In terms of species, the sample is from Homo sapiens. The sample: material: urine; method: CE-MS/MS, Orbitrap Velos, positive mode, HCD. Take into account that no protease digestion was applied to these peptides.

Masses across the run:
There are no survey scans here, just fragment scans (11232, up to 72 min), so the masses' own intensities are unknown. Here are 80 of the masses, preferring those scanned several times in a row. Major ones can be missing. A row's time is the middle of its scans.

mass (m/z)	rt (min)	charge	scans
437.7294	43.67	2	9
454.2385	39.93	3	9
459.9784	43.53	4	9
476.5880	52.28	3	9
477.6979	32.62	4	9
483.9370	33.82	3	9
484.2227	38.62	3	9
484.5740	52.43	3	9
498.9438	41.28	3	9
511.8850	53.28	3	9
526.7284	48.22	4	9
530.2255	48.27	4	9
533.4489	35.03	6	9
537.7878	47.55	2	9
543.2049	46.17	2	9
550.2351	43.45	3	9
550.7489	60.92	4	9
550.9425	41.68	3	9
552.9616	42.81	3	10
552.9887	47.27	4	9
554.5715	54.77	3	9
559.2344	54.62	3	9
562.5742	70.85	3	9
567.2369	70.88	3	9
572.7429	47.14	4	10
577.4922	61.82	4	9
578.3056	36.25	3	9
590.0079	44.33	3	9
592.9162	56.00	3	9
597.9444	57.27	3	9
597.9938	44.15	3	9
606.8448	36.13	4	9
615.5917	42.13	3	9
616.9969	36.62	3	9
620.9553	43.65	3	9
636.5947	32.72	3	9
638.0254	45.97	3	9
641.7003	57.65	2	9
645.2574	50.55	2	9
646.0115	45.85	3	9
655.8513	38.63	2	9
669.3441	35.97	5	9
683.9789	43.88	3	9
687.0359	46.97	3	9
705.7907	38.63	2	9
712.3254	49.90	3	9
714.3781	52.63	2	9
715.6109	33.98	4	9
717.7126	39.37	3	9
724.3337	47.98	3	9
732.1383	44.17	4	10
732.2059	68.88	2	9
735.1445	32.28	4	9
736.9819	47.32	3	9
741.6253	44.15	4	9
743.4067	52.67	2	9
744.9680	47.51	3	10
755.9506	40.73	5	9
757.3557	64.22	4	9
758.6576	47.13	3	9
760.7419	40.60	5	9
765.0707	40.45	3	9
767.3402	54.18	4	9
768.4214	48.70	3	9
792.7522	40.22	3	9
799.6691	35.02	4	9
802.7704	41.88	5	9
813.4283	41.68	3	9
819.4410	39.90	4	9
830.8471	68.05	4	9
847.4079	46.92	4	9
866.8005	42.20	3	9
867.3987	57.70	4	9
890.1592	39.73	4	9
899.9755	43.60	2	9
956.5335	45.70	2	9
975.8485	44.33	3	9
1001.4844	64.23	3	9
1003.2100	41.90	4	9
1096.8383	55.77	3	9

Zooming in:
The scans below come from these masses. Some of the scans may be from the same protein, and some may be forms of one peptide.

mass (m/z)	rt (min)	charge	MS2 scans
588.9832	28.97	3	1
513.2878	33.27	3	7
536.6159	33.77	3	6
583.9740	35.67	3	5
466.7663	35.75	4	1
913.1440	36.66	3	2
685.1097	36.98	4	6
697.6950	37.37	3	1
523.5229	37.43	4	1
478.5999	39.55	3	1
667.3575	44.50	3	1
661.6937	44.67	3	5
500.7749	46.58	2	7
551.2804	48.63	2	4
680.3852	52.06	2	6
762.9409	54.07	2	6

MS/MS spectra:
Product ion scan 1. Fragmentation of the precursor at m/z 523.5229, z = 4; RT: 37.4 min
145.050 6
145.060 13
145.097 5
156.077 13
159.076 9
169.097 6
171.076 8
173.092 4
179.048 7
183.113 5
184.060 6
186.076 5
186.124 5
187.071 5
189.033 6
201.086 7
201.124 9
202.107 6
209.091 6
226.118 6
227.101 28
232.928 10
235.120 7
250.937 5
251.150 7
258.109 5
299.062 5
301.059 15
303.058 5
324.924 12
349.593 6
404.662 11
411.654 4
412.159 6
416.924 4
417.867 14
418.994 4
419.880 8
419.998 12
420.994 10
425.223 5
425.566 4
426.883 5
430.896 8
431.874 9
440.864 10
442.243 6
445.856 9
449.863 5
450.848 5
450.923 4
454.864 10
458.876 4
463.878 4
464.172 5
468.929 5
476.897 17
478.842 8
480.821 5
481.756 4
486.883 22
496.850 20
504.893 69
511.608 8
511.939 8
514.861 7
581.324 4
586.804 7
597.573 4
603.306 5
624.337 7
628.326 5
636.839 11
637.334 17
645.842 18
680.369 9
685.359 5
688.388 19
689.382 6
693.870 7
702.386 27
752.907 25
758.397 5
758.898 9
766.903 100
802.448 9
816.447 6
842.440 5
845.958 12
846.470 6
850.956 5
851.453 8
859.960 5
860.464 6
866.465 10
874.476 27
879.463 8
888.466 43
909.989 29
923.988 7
Identified fragments: b8^2 481.76; b11^2 +QVT 645.84; b11^3 430.90; b12^2 +L 702.39; b13^2 +E 766.90; b13^3 511.61; b14^2 +V 816.45; b15^2 +S 859.96; b16^2 +G 888.47; b17^2 +A 923.99; y2-18 227.10; b10-17^2 586.80; b11-18^2 636.84; b11-17^2 637.33; b12-17^2 693.87; b13-17^2 758.40; b15-18^2 850.96; b15-17^2 851.45; b16-18^2 879.46; int GAE 258.11; b13^3 iso1 511.94; b15^2 iso1 860.46
Match: VGHQRNNRQVTLEVSGAEP
ID confidence: probable
Alternative assignments: none close

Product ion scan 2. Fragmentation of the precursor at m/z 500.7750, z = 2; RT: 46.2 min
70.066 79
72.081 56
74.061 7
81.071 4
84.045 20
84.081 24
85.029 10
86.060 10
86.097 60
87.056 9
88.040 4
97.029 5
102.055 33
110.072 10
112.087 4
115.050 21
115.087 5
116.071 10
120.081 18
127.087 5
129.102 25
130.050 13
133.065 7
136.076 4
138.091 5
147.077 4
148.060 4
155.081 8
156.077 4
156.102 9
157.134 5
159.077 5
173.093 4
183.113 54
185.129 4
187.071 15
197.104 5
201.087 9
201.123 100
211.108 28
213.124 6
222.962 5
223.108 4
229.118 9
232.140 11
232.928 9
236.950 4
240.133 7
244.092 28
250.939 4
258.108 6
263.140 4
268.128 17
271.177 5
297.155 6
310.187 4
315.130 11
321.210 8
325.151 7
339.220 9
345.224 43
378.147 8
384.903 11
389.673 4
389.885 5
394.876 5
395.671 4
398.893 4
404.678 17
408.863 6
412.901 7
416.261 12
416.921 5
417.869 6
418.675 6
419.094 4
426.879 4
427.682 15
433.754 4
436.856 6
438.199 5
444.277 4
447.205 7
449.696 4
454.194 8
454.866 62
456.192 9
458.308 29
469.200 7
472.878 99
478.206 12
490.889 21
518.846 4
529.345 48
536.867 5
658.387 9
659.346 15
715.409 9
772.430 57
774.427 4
Identified fragments: y3 +GRL 345.22; y4 +L 458.31; y5 +A 529.35; y6 +E 658.39; y7 +G 715.41; y8 +G 772.43; b2 +EV 229.12; y2-17 271.18; b2-18 211.11; b3-18 268.13; b4-18 325.15; b5-18 454.19; a1 102.06; a2 201.12; int GGE 244.09; int GEA 258.11; int GGEA 315.13; V immonium 72.08; E-18 immonium 84.05; L/I immonium 86.10; R-17 immonium 112.09
Match: EVGGEALGRL
ID confidence: confident
Alternative assignments: none close

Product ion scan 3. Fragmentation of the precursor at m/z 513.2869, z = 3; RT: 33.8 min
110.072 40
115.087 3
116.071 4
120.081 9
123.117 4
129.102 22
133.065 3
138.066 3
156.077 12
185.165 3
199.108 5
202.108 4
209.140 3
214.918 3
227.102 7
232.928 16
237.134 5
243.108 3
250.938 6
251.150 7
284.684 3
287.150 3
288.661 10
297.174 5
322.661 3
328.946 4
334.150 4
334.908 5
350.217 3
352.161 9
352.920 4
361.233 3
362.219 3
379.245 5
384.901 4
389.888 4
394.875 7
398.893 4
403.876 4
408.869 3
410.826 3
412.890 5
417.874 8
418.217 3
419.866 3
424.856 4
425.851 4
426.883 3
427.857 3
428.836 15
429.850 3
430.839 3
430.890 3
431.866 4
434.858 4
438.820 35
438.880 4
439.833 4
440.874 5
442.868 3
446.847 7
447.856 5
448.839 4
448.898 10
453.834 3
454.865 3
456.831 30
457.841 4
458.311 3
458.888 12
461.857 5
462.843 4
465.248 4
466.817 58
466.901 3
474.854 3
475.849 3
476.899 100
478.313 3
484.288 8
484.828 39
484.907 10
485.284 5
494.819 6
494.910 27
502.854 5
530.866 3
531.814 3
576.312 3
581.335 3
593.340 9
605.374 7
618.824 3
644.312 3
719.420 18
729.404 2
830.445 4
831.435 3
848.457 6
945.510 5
Identified fragments: y4 458.31; y5 +F 605.37; y6 +N 719.42; y7 +E 848.46; y8 +P 945.51; b3 +KLH 379.25; b4 +V 478.31; b5 +D 593.34; b5^2 297.17; b10^2 618.82; y7-18 830.45; y7-17 831.44; b3-18 361.23; b3-17 362.22; b5-17 576.31; b5-17^2 288.66; H immonium 110.07; F immonium 120.08
Match: KLHVDPENFRLLG
ID confidence: confident
Alternative assignments: none close

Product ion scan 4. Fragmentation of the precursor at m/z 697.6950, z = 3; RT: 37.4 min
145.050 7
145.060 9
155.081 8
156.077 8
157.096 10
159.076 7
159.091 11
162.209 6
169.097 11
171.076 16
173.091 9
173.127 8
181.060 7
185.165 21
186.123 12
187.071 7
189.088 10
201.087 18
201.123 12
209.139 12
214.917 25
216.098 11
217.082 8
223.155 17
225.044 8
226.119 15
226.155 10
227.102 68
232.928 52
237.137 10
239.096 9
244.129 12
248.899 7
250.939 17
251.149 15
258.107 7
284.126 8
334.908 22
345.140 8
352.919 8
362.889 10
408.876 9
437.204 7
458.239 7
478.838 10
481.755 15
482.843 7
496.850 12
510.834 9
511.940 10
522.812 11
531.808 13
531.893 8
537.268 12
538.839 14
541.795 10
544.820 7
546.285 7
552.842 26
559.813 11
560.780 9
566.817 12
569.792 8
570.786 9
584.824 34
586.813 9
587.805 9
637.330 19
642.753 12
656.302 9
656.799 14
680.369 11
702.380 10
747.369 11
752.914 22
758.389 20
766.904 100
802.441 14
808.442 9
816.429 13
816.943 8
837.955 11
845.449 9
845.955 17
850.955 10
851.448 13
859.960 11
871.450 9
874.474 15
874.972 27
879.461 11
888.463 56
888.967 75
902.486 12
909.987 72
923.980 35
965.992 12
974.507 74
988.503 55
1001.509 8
Same neutral mass as scan 1, in a different charge state and at about the same time. Recurring here: that scan's b8^2, b12^2, b13^2, b14^2, b15^2, b16^2 and b17^2.
Identified fragments: y10 1001.51; b2 +VG 157.10; b8^2 481.76; b12^2 702.38; b13^2 +E 766.90; b14^2 +V 816.43; b15^2 +S 859.96; b16^2 +G 888.46; b17^2 +A 923.98; b18^2 +E 988.50; y2-18 227.10; b9-17^2 537.27; b11-17^2 637.33; b13-17^2 758.39; b15-18^2 850.96; b15-17^2 851.45; b16-18^2 879.46; int SGA 216.10; int VSG-18 226.12; int VSG 244.13; int GAE 258.11; int SGAE 345.14; b16^2 iso1 888.97
Match: VGHQRNNRQVTLEVSGAEP
ID confidence: confident
Alternative assignments: none close

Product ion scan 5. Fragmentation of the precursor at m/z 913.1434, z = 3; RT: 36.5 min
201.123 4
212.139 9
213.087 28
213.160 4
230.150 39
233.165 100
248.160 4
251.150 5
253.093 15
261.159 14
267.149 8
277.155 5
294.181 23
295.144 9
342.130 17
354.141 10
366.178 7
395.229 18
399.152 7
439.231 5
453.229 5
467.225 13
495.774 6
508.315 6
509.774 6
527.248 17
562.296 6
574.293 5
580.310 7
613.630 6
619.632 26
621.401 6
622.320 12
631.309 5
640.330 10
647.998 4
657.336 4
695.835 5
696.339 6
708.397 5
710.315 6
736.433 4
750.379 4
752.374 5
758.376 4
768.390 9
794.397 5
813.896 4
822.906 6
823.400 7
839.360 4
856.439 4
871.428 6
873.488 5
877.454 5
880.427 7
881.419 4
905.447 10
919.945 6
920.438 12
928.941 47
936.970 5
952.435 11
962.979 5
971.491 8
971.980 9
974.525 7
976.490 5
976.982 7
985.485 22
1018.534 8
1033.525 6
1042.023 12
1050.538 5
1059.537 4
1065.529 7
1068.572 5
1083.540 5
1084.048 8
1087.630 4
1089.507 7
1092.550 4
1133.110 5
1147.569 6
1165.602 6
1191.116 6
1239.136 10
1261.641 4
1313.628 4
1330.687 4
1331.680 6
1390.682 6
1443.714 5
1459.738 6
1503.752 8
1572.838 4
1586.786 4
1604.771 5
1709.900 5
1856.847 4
Identified fragments: y2 +KF 294.18; y3 +T 395.23; y4 +I 508.32; y5 +I 621.40; y6 +D 736.43; y7 +H 873.49; y8 +T 974.53; y9 +L 1087.63; y11 +NE 1330.69; y12 +E 1459.74; y13 +L 1572.84; y14 +H 1709.90; y18^2 1068.57; y19^2 +E 1133.11; y21^2 +PD 1239.14; b2 +FL 261.16; b10 1165.60; y2-17 277.16; y11-17^2 657.34; b10-18 1147.57; b10-18^2 574.29; b11-17 1261.64; b12-17 1390.68; b13-18 1503.75; b13-18^2 752.37; a2 233.17; int PDE 342.13; int THD 354.14; int HDI 366.18; int PDEG 399.15; int LTHD 467.23; int PDEGK 527.25; int PDEGKL 640.33; y11 iso1 1331.68
Match: FLPDEGKLQHLENELTHDIITKF
ID confidence: confident
Alternative assignments: none close

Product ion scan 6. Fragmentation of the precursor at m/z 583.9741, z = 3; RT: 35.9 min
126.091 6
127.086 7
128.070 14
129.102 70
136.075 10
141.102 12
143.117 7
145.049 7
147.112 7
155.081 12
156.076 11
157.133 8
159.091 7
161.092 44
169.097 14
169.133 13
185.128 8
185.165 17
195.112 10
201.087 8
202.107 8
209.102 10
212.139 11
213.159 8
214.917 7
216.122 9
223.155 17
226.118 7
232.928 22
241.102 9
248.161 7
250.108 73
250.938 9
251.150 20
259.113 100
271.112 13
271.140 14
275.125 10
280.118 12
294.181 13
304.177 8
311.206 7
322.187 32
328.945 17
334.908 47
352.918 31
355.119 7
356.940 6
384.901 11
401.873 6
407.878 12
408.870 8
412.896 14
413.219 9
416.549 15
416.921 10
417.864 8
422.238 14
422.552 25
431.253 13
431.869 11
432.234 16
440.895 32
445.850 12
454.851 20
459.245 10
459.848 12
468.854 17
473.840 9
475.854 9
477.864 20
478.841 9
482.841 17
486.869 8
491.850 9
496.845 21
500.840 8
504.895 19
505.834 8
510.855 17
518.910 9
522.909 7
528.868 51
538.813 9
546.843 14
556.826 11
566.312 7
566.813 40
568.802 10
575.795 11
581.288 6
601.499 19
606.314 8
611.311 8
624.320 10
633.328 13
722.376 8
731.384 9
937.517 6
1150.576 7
Identified fragments: y2 +AA 161.09; b2 +LA 185.13; b3 +H 322.19; b4 +H 459.25; b5 +F 606.31; b11^2 633.33; b13^2 +PV 731.38; y3-18 271.14; b3-18 304.18; b10-18 1150.58; b10-18^2 575.80; b11-18^2 624.32; b13-18^2 722.38; a2 157.13; a4 431.25
Match: LAHHFGKEFTPPVQAA
ID confidence: probable
Alternative assignments: none close

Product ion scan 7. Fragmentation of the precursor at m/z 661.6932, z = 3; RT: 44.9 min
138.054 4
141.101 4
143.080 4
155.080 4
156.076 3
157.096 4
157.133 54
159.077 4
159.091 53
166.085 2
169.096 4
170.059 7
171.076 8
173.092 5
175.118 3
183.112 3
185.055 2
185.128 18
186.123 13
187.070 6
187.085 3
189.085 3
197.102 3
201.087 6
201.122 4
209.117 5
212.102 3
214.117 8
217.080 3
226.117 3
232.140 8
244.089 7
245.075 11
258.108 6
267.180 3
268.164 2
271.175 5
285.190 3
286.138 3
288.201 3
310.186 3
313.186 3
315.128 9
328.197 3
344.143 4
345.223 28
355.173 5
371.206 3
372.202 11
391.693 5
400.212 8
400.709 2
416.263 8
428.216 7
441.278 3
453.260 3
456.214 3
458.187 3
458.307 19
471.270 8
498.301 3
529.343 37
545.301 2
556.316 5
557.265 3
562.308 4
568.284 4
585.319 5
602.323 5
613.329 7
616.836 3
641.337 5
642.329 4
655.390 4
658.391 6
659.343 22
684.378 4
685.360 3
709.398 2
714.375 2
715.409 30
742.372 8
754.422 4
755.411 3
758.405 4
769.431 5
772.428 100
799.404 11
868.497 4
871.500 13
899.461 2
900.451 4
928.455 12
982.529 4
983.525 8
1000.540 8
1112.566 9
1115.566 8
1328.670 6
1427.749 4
Against scan 2, the neutral mass is about 982.52 Da heavier. The peaks in common include scan 2's y3, y4, y5, y6, y7 and y8.
Identified fragments: y2 +RL 288.20; y3 +G 345.22; y4 +L 458.31; y5 +A 529.34; y6 +E 658.39; y7 +G 715.41; y8 +G 772.43; y9 +V 871.50; y10 +E 1000.54; y11 +D 1115.57; y13 +NV 1328.67; y14 +V 1427.75; y14^2 714.38; b2 +AL 185.13; b3 +W 371.21; b5 +GK 556.32; b6 +V 655.39; b6^2 328.20; b7 +N 769.43; b8 +V 868.50; b9 +D 983.53; b10 +E 1112.57; y2-17 271.18; y4-17 441.28; y8-18 754.42; y8-17 755.41; y10-18 982.53; a2 157.13; int VG 157.10; int GE-28 159.08; int EA-28 173.09; int GK 186.12; int GE 187.07; int EA 201.09; int VN 214.12; int DE-28 217.08; int DE 245.08; int GEA 258.11; int GKV 285.19; int EVG 286.14; int VNV 313.19; int GGEA 315.13; int VDE 344.14; int WGK 372.20; int VNVD 428.22; int NVDE 458.19; int WGKV 471.27; W immonium 159.09
Match: ALWGKVNVDEVGGEALGRL
ID confidence: confident
Alternative assignments: none close

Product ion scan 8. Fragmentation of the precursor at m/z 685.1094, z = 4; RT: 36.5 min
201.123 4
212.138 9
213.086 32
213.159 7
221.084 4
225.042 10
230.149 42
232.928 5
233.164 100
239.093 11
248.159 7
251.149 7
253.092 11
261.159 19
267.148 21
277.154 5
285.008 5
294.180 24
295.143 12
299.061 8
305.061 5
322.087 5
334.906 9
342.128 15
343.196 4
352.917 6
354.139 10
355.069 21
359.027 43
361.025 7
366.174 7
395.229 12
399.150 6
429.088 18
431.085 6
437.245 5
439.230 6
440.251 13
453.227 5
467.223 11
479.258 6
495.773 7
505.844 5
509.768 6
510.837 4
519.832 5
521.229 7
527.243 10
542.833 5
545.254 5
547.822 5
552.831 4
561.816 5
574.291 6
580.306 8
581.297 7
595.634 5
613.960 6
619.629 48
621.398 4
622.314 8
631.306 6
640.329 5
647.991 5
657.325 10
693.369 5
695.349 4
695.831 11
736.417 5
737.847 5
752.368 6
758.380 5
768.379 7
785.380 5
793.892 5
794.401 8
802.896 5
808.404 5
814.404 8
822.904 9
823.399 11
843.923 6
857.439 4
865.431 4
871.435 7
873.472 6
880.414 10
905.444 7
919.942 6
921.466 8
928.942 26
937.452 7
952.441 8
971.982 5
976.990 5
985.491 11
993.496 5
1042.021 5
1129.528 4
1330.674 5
Same neutral mass as scan 5, in a different charge state and at about the same time. Recurring here: scan 5's b2, y2, y3, y5, y6, y7 and y11.
Identified fragments: y2 +KF 294.18; y3 +T 395.23; y5 +II 621.40; y6 +D 736.42; y7 +H 873.47; y7^2 437.25; y11 1330.67; b2 +FL 261.16; b16^3 622.31; y2-17 277.15; y8-17^2 479.26; b10-18^2 574.29; b12-18^2 695.35; b13-18^2 752.37; a2 233.16; int PDE 342.13; int THD 354.14; int HDI 366.17; int PDEG 399.15; int LTHD 467.22; int PDEGK 527.24; int PDEGKL 640.33
Match: FLPDEGKLQHLENELTHDIITKF
ID confidence: probable
Alternative assignments: none close

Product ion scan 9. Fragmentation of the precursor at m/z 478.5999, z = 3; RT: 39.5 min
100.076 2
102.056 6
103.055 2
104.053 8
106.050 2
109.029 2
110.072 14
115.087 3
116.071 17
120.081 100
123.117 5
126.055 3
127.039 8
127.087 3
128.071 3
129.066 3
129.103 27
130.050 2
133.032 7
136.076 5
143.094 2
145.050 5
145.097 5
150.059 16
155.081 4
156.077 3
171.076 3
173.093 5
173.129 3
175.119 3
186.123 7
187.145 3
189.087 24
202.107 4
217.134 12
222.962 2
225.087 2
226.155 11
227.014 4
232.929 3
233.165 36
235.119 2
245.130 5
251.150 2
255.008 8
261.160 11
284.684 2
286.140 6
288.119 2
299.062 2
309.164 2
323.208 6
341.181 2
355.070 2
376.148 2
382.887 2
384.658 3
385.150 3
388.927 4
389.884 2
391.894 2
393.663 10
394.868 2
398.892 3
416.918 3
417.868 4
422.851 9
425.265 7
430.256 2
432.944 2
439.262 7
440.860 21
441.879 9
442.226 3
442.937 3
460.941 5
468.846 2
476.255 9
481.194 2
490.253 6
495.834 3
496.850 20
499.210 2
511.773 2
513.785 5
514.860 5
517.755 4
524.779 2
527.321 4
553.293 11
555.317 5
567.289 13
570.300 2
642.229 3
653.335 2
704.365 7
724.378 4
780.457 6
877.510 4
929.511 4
Identified fragments: y1 +M 150.06; y6 704.37; y8 +PK 929.51; y9^2 +P 513.79; b2 +FL 261.16; y2-18 245.13; a2 233.17; int PPK 323.21; int PKD 341.18; int PKDTL 555.32; M immonium 104.05; F immonium 120.08
Match: FLFPPKPKDTLM
ID confidence: probable
Alternative assignments: none close

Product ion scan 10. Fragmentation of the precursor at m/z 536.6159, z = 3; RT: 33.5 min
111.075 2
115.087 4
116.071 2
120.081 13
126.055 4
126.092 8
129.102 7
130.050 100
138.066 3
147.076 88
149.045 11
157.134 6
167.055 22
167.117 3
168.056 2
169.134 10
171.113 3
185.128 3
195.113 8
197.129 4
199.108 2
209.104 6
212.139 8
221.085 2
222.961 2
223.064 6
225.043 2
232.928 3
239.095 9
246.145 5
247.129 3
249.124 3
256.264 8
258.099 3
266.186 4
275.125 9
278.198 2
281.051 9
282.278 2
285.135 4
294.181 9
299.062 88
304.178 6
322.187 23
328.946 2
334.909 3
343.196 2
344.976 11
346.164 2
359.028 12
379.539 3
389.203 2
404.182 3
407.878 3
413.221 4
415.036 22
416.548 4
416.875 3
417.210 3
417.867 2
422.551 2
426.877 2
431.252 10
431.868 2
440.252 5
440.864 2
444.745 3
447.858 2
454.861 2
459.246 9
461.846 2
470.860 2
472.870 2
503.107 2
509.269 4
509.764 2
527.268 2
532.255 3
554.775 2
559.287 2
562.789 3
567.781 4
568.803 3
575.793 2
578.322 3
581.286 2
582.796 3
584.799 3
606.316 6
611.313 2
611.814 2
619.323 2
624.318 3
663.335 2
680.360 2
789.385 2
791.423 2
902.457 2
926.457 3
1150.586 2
Against scan 6, this peptide measures about 142.07 Da lighter. The peaks in common include that scan's b2, b3, b4 and b5.
Identified fragments: y1 +Q 147.08; y2 +V 246.15; y3 +P 343.20; y4 +P 440.25; b2 +LA 185.13; b3 +H 322.19; b4 +H 459.25; b5 +F 606.32; b6 +G 663.34; b7 +K 791.42; b10^2 +EFT 584.80; y1-17 130.05; b2-18 167.12; b3-18 304.18; b8-18 902.46; b10-18 1150.59; b10-18^2 575.79; b11-18^2 624.32; a2 157.13; a4 431.25; a5 578.32; int PV-28 169.13; int TP-28 171.11; int PP 195.11; int PV 197.13; int TP 199.11; int AH 209.10; int HH-28 247.13; int FT 249.12; int HH 275.13; int HF 285.14; int PPV 294.18; int AHH 346.16; F immonium 120.08
Match: LAHHFGKEFTPPVQ
ID confidence: confident
Alternative assignments: none close

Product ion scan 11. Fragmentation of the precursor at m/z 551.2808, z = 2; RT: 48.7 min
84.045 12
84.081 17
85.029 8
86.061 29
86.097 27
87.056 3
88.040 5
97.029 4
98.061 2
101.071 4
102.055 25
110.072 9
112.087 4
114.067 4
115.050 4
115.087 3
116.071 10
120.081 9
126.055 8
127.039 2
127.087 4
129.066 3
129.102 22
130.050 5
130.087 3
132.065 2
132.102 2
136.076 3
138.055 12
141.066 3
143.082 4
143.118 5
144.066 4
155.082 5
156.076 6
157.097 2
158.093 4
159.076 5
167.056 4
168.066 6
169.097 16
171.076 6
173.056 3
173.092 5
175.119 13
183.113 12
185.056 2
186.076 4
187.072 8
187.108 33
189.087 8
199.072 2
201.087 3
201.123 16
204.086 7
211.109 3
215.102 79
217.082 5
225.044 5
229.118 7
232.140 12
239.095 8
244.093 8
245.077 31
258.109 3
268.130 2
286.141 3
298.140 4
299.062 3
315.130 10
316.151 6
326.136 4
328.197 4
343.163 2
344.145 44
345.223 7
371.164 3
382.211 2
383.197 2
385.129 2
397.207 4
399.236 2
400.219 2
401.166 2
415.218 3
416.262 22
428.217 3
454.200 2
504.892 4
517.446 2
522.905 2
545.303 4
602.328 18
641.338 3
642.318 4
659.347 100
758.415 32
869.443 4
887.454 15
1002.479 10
Identified fragments: y1 +R 175.12; y2 +G 232.14; y3 +L 345.22; y4 +A 416.26; y5 +E 545.30; y6 +G 602.33; y7 +G 659.35; y8 +V 758.42; y9 +E 887.45; y10 +D 1002.48; b2 +VD 215.10; b3 +E 344.15; y1-17 158.09; y3-17 328.20; y4-17 399.24; y7-18 641.34; y7-17 642.32; y9-18 869.44; b3-18 326.14; a2 187.11; a3 316.15; int GG-28 87.06; int GG 115.05; int VG-28 129.10; int VG 157.10; int GE-28 159.08; int EA-28 173.09; int GE 187.07; int EA 201.09; int EV-28 201.12; int EV-18 211.11; int DE-28 217.08; int EV 229.12; int GGE 244.09; int DE 245.08; int GEA 258.11; int EVG-18 268.13; int EVG 286.14; int GGEA 315.13; int EVGG 343.16; int DEVG 401.17; E-18 immonium 84.05; L/I immonium 86.10; D immonium 88.04; E immonium 102.06; R-17 immonium 112.09
Match: VDEVGGEALGR
ID confidence: confident
Alternative assignments: none close

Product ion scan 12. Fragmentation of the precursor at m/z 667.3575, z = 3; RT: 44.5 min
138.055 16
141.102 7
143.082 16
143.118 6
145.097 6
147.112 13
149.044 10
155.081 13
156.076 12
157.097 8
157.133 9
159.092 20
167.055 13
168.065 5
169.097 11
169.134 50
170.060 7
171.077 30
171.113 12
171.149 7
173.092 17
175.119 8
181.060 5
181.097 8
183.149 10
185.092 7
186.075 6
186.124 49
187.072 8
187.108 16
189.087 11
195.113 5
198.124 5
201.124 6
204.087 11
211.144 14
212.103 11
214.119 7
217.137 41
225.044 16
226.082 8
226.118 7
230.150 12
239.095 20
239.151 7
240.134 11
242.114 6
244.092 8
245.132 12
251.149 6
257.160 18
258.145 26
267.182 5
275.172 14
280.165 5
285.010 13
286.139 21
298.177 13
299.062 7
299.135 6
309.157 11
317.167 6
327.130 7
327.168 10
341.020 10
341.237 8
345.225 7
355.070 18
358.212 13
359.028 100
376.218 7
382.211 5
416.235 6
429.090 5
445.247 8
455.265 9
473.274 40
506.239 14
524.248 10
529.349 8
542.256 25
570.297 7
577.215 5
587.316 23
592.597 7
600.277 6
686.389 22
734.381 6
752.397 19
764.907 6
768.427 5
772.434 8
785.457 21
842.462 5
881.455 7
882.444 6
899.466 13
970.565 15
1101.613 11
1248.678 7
Identified fragments: y1 +K 147.11; y2 +Q 275.17; y3 +T 376.22; y4 +P 473.27; y5 +N 587.32; y6 +V 686.39; y7 +V 785.46; y9 +GK 970.57; y10 +M 1101.61; y11 +F 1248.68; b2 +[Gln->pyro-Glu]-QN 226.08; b3 +T 327.13; b5 +KS 542.26; b7 +PL 752.40; b8 +F 899.47; y2-18 257.16; y2-17 258.15; y3-18 358.21; y4-18 455.27; y5-17 570.30; y7-17 768.43; y14-17^2 764.91; b5-18 524.25; b7-18 734.38; b8-18 881.46; b8-17 882.44; a3 299.14; int SPL-18 280.17; int SPL 298.18; int PTQ-18 309.16; int MGK 317.17; int PTQ 327.17; int MGKV 416.24; int SPLF 445.25
Match: [Gln->pyro-Glu]-QNTKSPLFMGKVVNPTQK
ID confidence: confident
Alternative assignments: none close

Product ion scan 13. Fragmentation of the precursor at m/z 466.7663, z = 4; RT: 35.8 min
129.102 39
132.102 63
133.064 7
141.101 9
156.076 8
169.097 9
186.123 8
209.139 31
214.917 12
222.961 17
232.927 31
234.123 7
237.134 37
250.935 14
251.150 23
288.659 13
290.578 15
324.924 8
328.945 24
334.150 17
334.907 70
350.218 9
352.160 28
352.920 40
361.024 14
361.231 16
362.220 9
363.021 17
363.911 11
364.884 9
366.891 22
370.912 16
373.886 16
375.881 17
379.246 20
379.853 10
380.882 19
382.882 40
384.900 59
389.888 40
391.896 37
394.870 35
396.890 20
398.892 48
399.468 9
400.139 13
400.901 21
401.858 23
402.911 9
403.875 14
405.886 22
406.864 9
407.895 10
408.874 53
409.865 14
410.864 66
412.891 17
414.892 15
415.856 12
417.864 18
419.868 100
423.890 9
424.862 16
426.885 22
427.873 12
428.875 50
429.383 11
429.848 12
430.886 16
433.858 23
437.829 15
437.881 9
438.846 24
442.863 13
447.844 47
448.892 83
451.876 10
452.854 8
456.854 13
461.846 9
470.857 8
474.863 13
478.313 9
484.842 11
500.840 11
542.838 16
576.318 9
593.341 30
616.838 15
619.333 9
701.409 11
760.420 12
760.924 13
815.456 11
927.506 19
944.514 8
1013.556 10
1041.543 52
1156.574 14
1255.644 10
Against scan 3, this peptide measures about 326.20 Da heavier. Recurring here: scan 3's b3, b4 and b5.
Identified fragments: y1 +L 132.10; b3 +KLH 379.25; b4 +V 478.31; b5 +D 593.34; b10^3 412.89; b13^2 +LLG 760.42; b3-18 361.23; b3-17 362.22; b5-17 576.32; b5-17^2 288.66; b13^2 iso1 760.92
Match: KLHVDPENFRLLGNVL
ID confidence: probable
Alternative assignments: none close

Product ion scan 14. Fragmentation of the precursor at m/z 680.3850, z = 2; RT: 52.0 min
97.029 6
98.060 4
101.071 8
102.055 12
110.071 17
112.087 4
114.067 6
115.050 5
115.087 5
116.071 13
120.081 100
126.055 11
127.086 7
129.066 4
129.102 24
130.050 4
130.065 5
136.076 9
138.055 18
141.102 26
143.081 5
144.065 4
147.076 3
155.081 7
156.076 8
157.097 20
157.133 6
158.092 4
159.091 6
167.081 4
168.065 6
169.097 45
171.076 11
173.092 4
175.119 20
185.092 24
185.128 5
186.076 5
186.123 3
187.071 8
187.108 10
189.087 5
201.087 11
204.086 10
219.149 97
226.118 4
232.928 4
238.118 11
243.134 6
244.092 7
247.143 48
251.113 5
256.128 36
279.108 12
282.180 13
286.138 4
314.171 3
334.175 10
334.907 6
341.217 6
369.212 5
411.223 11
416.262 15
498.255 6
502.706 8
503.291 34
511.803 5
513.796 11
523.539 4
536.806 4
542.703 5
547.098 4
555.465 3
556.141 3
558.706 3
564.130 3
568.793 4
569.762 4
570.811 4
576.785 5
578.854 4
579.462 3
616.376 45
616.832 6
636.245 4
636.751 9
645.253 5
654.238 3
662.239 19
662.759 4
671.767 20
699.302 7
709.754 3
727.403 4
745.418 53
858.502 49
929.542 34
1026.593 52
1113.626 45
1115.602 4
Identified fragments: y1 +R 175.12; y4 +GAL 416.26; y5 +S 503.29; y6 +L 616.38; y7 +E 745.42; y8 +L 858.50; y9 +A 929.54; y10 +P 1026.59; y10^2 513.80; y11 +S 1113.63; b2 +FV 247.14; b3 +S 334.18; y1-17 158.09; y7-18 727.40; a2 219.15; int GA-28 101.07; int GA 129.07; int PA-28 141.10; int SP-28 157.10; int AL-28 157.13; int SP-18 167.08; int PA 169.10; int SP 185.09; int AL 185.13; int VS 187.11; int SPA-18 238.12; int LE 243.13; int SPA 256.13; int PAL 282.18; int ALE 314.17; int SPAL 369.21; int PALE 411.22; E immonium 102.06; R-17 immonium 112.09; F immonium 120.08
Match: FVSPALELSGALR
ID confidence: confident
Alternative assignments: none close

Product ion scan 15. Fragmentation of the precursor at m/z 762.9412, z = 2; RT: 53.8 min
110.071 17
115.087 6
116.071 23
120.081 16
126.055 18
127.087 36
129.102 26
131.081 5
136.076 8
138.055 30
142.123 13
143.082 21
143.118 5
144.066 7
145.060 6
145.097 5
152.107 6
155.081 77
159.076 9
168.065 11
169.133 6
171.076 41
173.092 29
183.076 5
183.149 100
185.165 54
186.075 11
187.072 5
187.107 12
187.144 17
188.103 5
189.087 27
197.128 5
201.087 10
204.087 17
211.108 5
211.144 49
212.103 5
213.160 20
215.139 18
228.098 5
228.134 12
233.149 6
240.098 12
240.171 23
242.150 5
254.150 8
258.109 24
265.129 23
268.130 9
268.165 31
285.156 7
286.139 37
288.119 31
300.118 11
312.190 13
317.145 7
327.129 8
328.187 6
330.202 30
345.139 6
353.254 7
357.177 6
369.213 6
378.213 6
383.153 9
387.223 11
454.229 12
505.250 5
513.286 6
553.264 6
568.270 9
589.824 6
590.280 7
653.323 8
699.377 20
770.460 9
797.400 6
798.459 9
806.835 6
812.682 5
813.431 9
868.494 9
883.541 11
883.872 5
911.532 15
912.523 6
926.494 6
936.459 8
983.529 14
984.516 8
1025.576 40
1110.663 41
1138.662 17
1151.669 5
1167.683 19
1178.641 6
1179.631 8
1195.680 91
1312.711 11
Identified fragments: y2 +IT 233.15; y3 +P 330.20; y4 +G 387.22; y12 1312.71; b2 +VI 213.16; b3 +D 328.19; b6 +QSR 699.38; b8 +VL 911.53; b9 +N 1025.58; b9^2 513.29; b10 +L 1138.66; b11 +G 1195.68; y2-18 215.14; y3-18 312.19; y4-18 369.21; b11-17 1178.64; b11-17^2 589.82; a2 185.17; a8 883.54; a10 1110.66; a11 1167.68; int LGP 268.17; int NLG 285.16; int IDQ 357.18
Match: VIDQSRVLNLGPIT
ID confidence: confident
Alternative assignments: none close

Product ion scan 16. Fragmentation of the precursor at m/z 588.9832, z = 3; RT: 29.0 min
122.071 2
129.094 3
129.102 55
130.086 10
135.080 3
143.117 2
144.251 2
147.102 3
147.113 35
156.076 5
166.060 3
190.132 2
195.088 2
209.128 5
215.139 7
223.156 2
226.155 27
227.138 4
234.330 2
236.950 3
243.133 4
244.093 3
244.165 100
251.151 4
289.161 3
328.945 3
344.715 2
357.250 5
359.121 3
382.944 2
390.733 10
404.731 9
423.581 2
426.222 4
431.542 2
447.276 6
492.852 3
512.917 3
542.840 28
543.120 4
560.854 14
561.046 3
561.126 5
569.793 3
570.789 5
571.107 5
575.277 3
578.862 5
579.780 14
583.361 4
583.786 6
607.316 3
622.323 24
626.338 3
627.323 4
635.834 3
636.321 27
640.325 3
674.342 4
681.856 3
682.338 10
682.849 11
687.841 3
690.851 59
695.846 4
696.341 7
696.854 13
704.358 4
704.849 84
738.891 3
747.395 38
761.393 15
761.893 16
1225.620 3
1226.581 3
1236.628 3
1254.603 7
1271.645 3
Identified fragments: y1 +K 147.11; y2 +P 244.17; y3 +L 357.25; b2 +LE 243.13; b10^2 579.78; b11 +L 1271.65; b11^2 636.32; b12^2 +H 704.85; b13^2 +L 761.39; y1-18 129.10; y1-17 130.09; y2-18 226.16; y2-17 227.14; b11-17 1254.60; b12-18^2 695.85; b12-17^2 696.34; a2 215.14; int LH-28 223.16; int EN 244.09; int LH 251.15; int NED 359.12; b13^2 iso1 761.89
Match: LENEDRRSASLHLPK
ID confidence: probable
Alternative assignments: none close

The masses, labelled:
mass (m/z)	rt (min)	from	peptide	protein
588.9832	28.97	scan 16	LENEDRRSASLHLPK	SERPINA1
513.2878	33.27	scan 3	KLHVDPENFRLLG	HBB (or a close relative)
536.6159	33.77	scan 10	LAHHFGKEFTPPVQ	HBB (or a close relative)
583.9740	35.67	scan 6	LAHHFGKEFTPPVQAA	HBB (or a close relative)
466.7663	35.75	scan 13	KLHVDPENFRLLGNVL	HBB (or a close relative)
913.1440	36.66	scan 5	FLPDEGKLQHLENELTHDIITKF	SERPINA1
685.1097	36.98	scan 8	FLPDEGKLQHLENELTHDIITKF	SERPINA1
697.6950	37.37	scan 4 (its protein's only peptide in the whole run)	VGHQRNNRQVTLEVSGAEP	SECTM1 (rests on one peptide)
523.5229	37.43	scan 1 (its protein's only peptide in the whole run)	VGHQRNNRQVTLEVSGAEP	SECTM1 (rests on one peptide)
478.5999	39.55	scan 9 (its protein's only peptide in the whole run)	FLFPPKPKDTLM	Immunoglobulin gamma-1 heavy chain (P0DOX5) (or a close relative) (rests on one peptide)
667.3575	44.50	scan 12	[Gln->pyro-Glu]-QNTKSPLFMGKVVNPTQK	SERPINA1
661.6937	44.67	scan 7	ALWGKVNVDEVGGEALGRL	HBB (or a close relative)
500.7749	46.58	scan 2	EVGGEALGRL	HBB (or a close relative)
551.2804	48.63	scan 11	VDEVGGEALGR	HBB (or a close relative)
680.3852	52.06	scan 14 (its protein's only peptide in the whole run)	FVSPALELSGALR	NID1 (rests on one peptide)
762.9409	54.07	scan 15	VIDQSRVLNLGPIT	UMOD

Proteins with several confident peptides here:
- Scans 2, 3, 6, 7, 10, 11 and 13: 7 peptides of Hemoglobin subunit beta (HBB, P68871). These scans cover residues 14-32, 96-111 and 115-130 of its 147 residues. 2 of the peptides could also come from a close relative.
- Scans 5, 8, 12 and 16: 3 peptides of Alpha-1-antitrypsin (SERPINA1, P01009). These scans cover residues 277-314 and 401-418 of its 418 residues.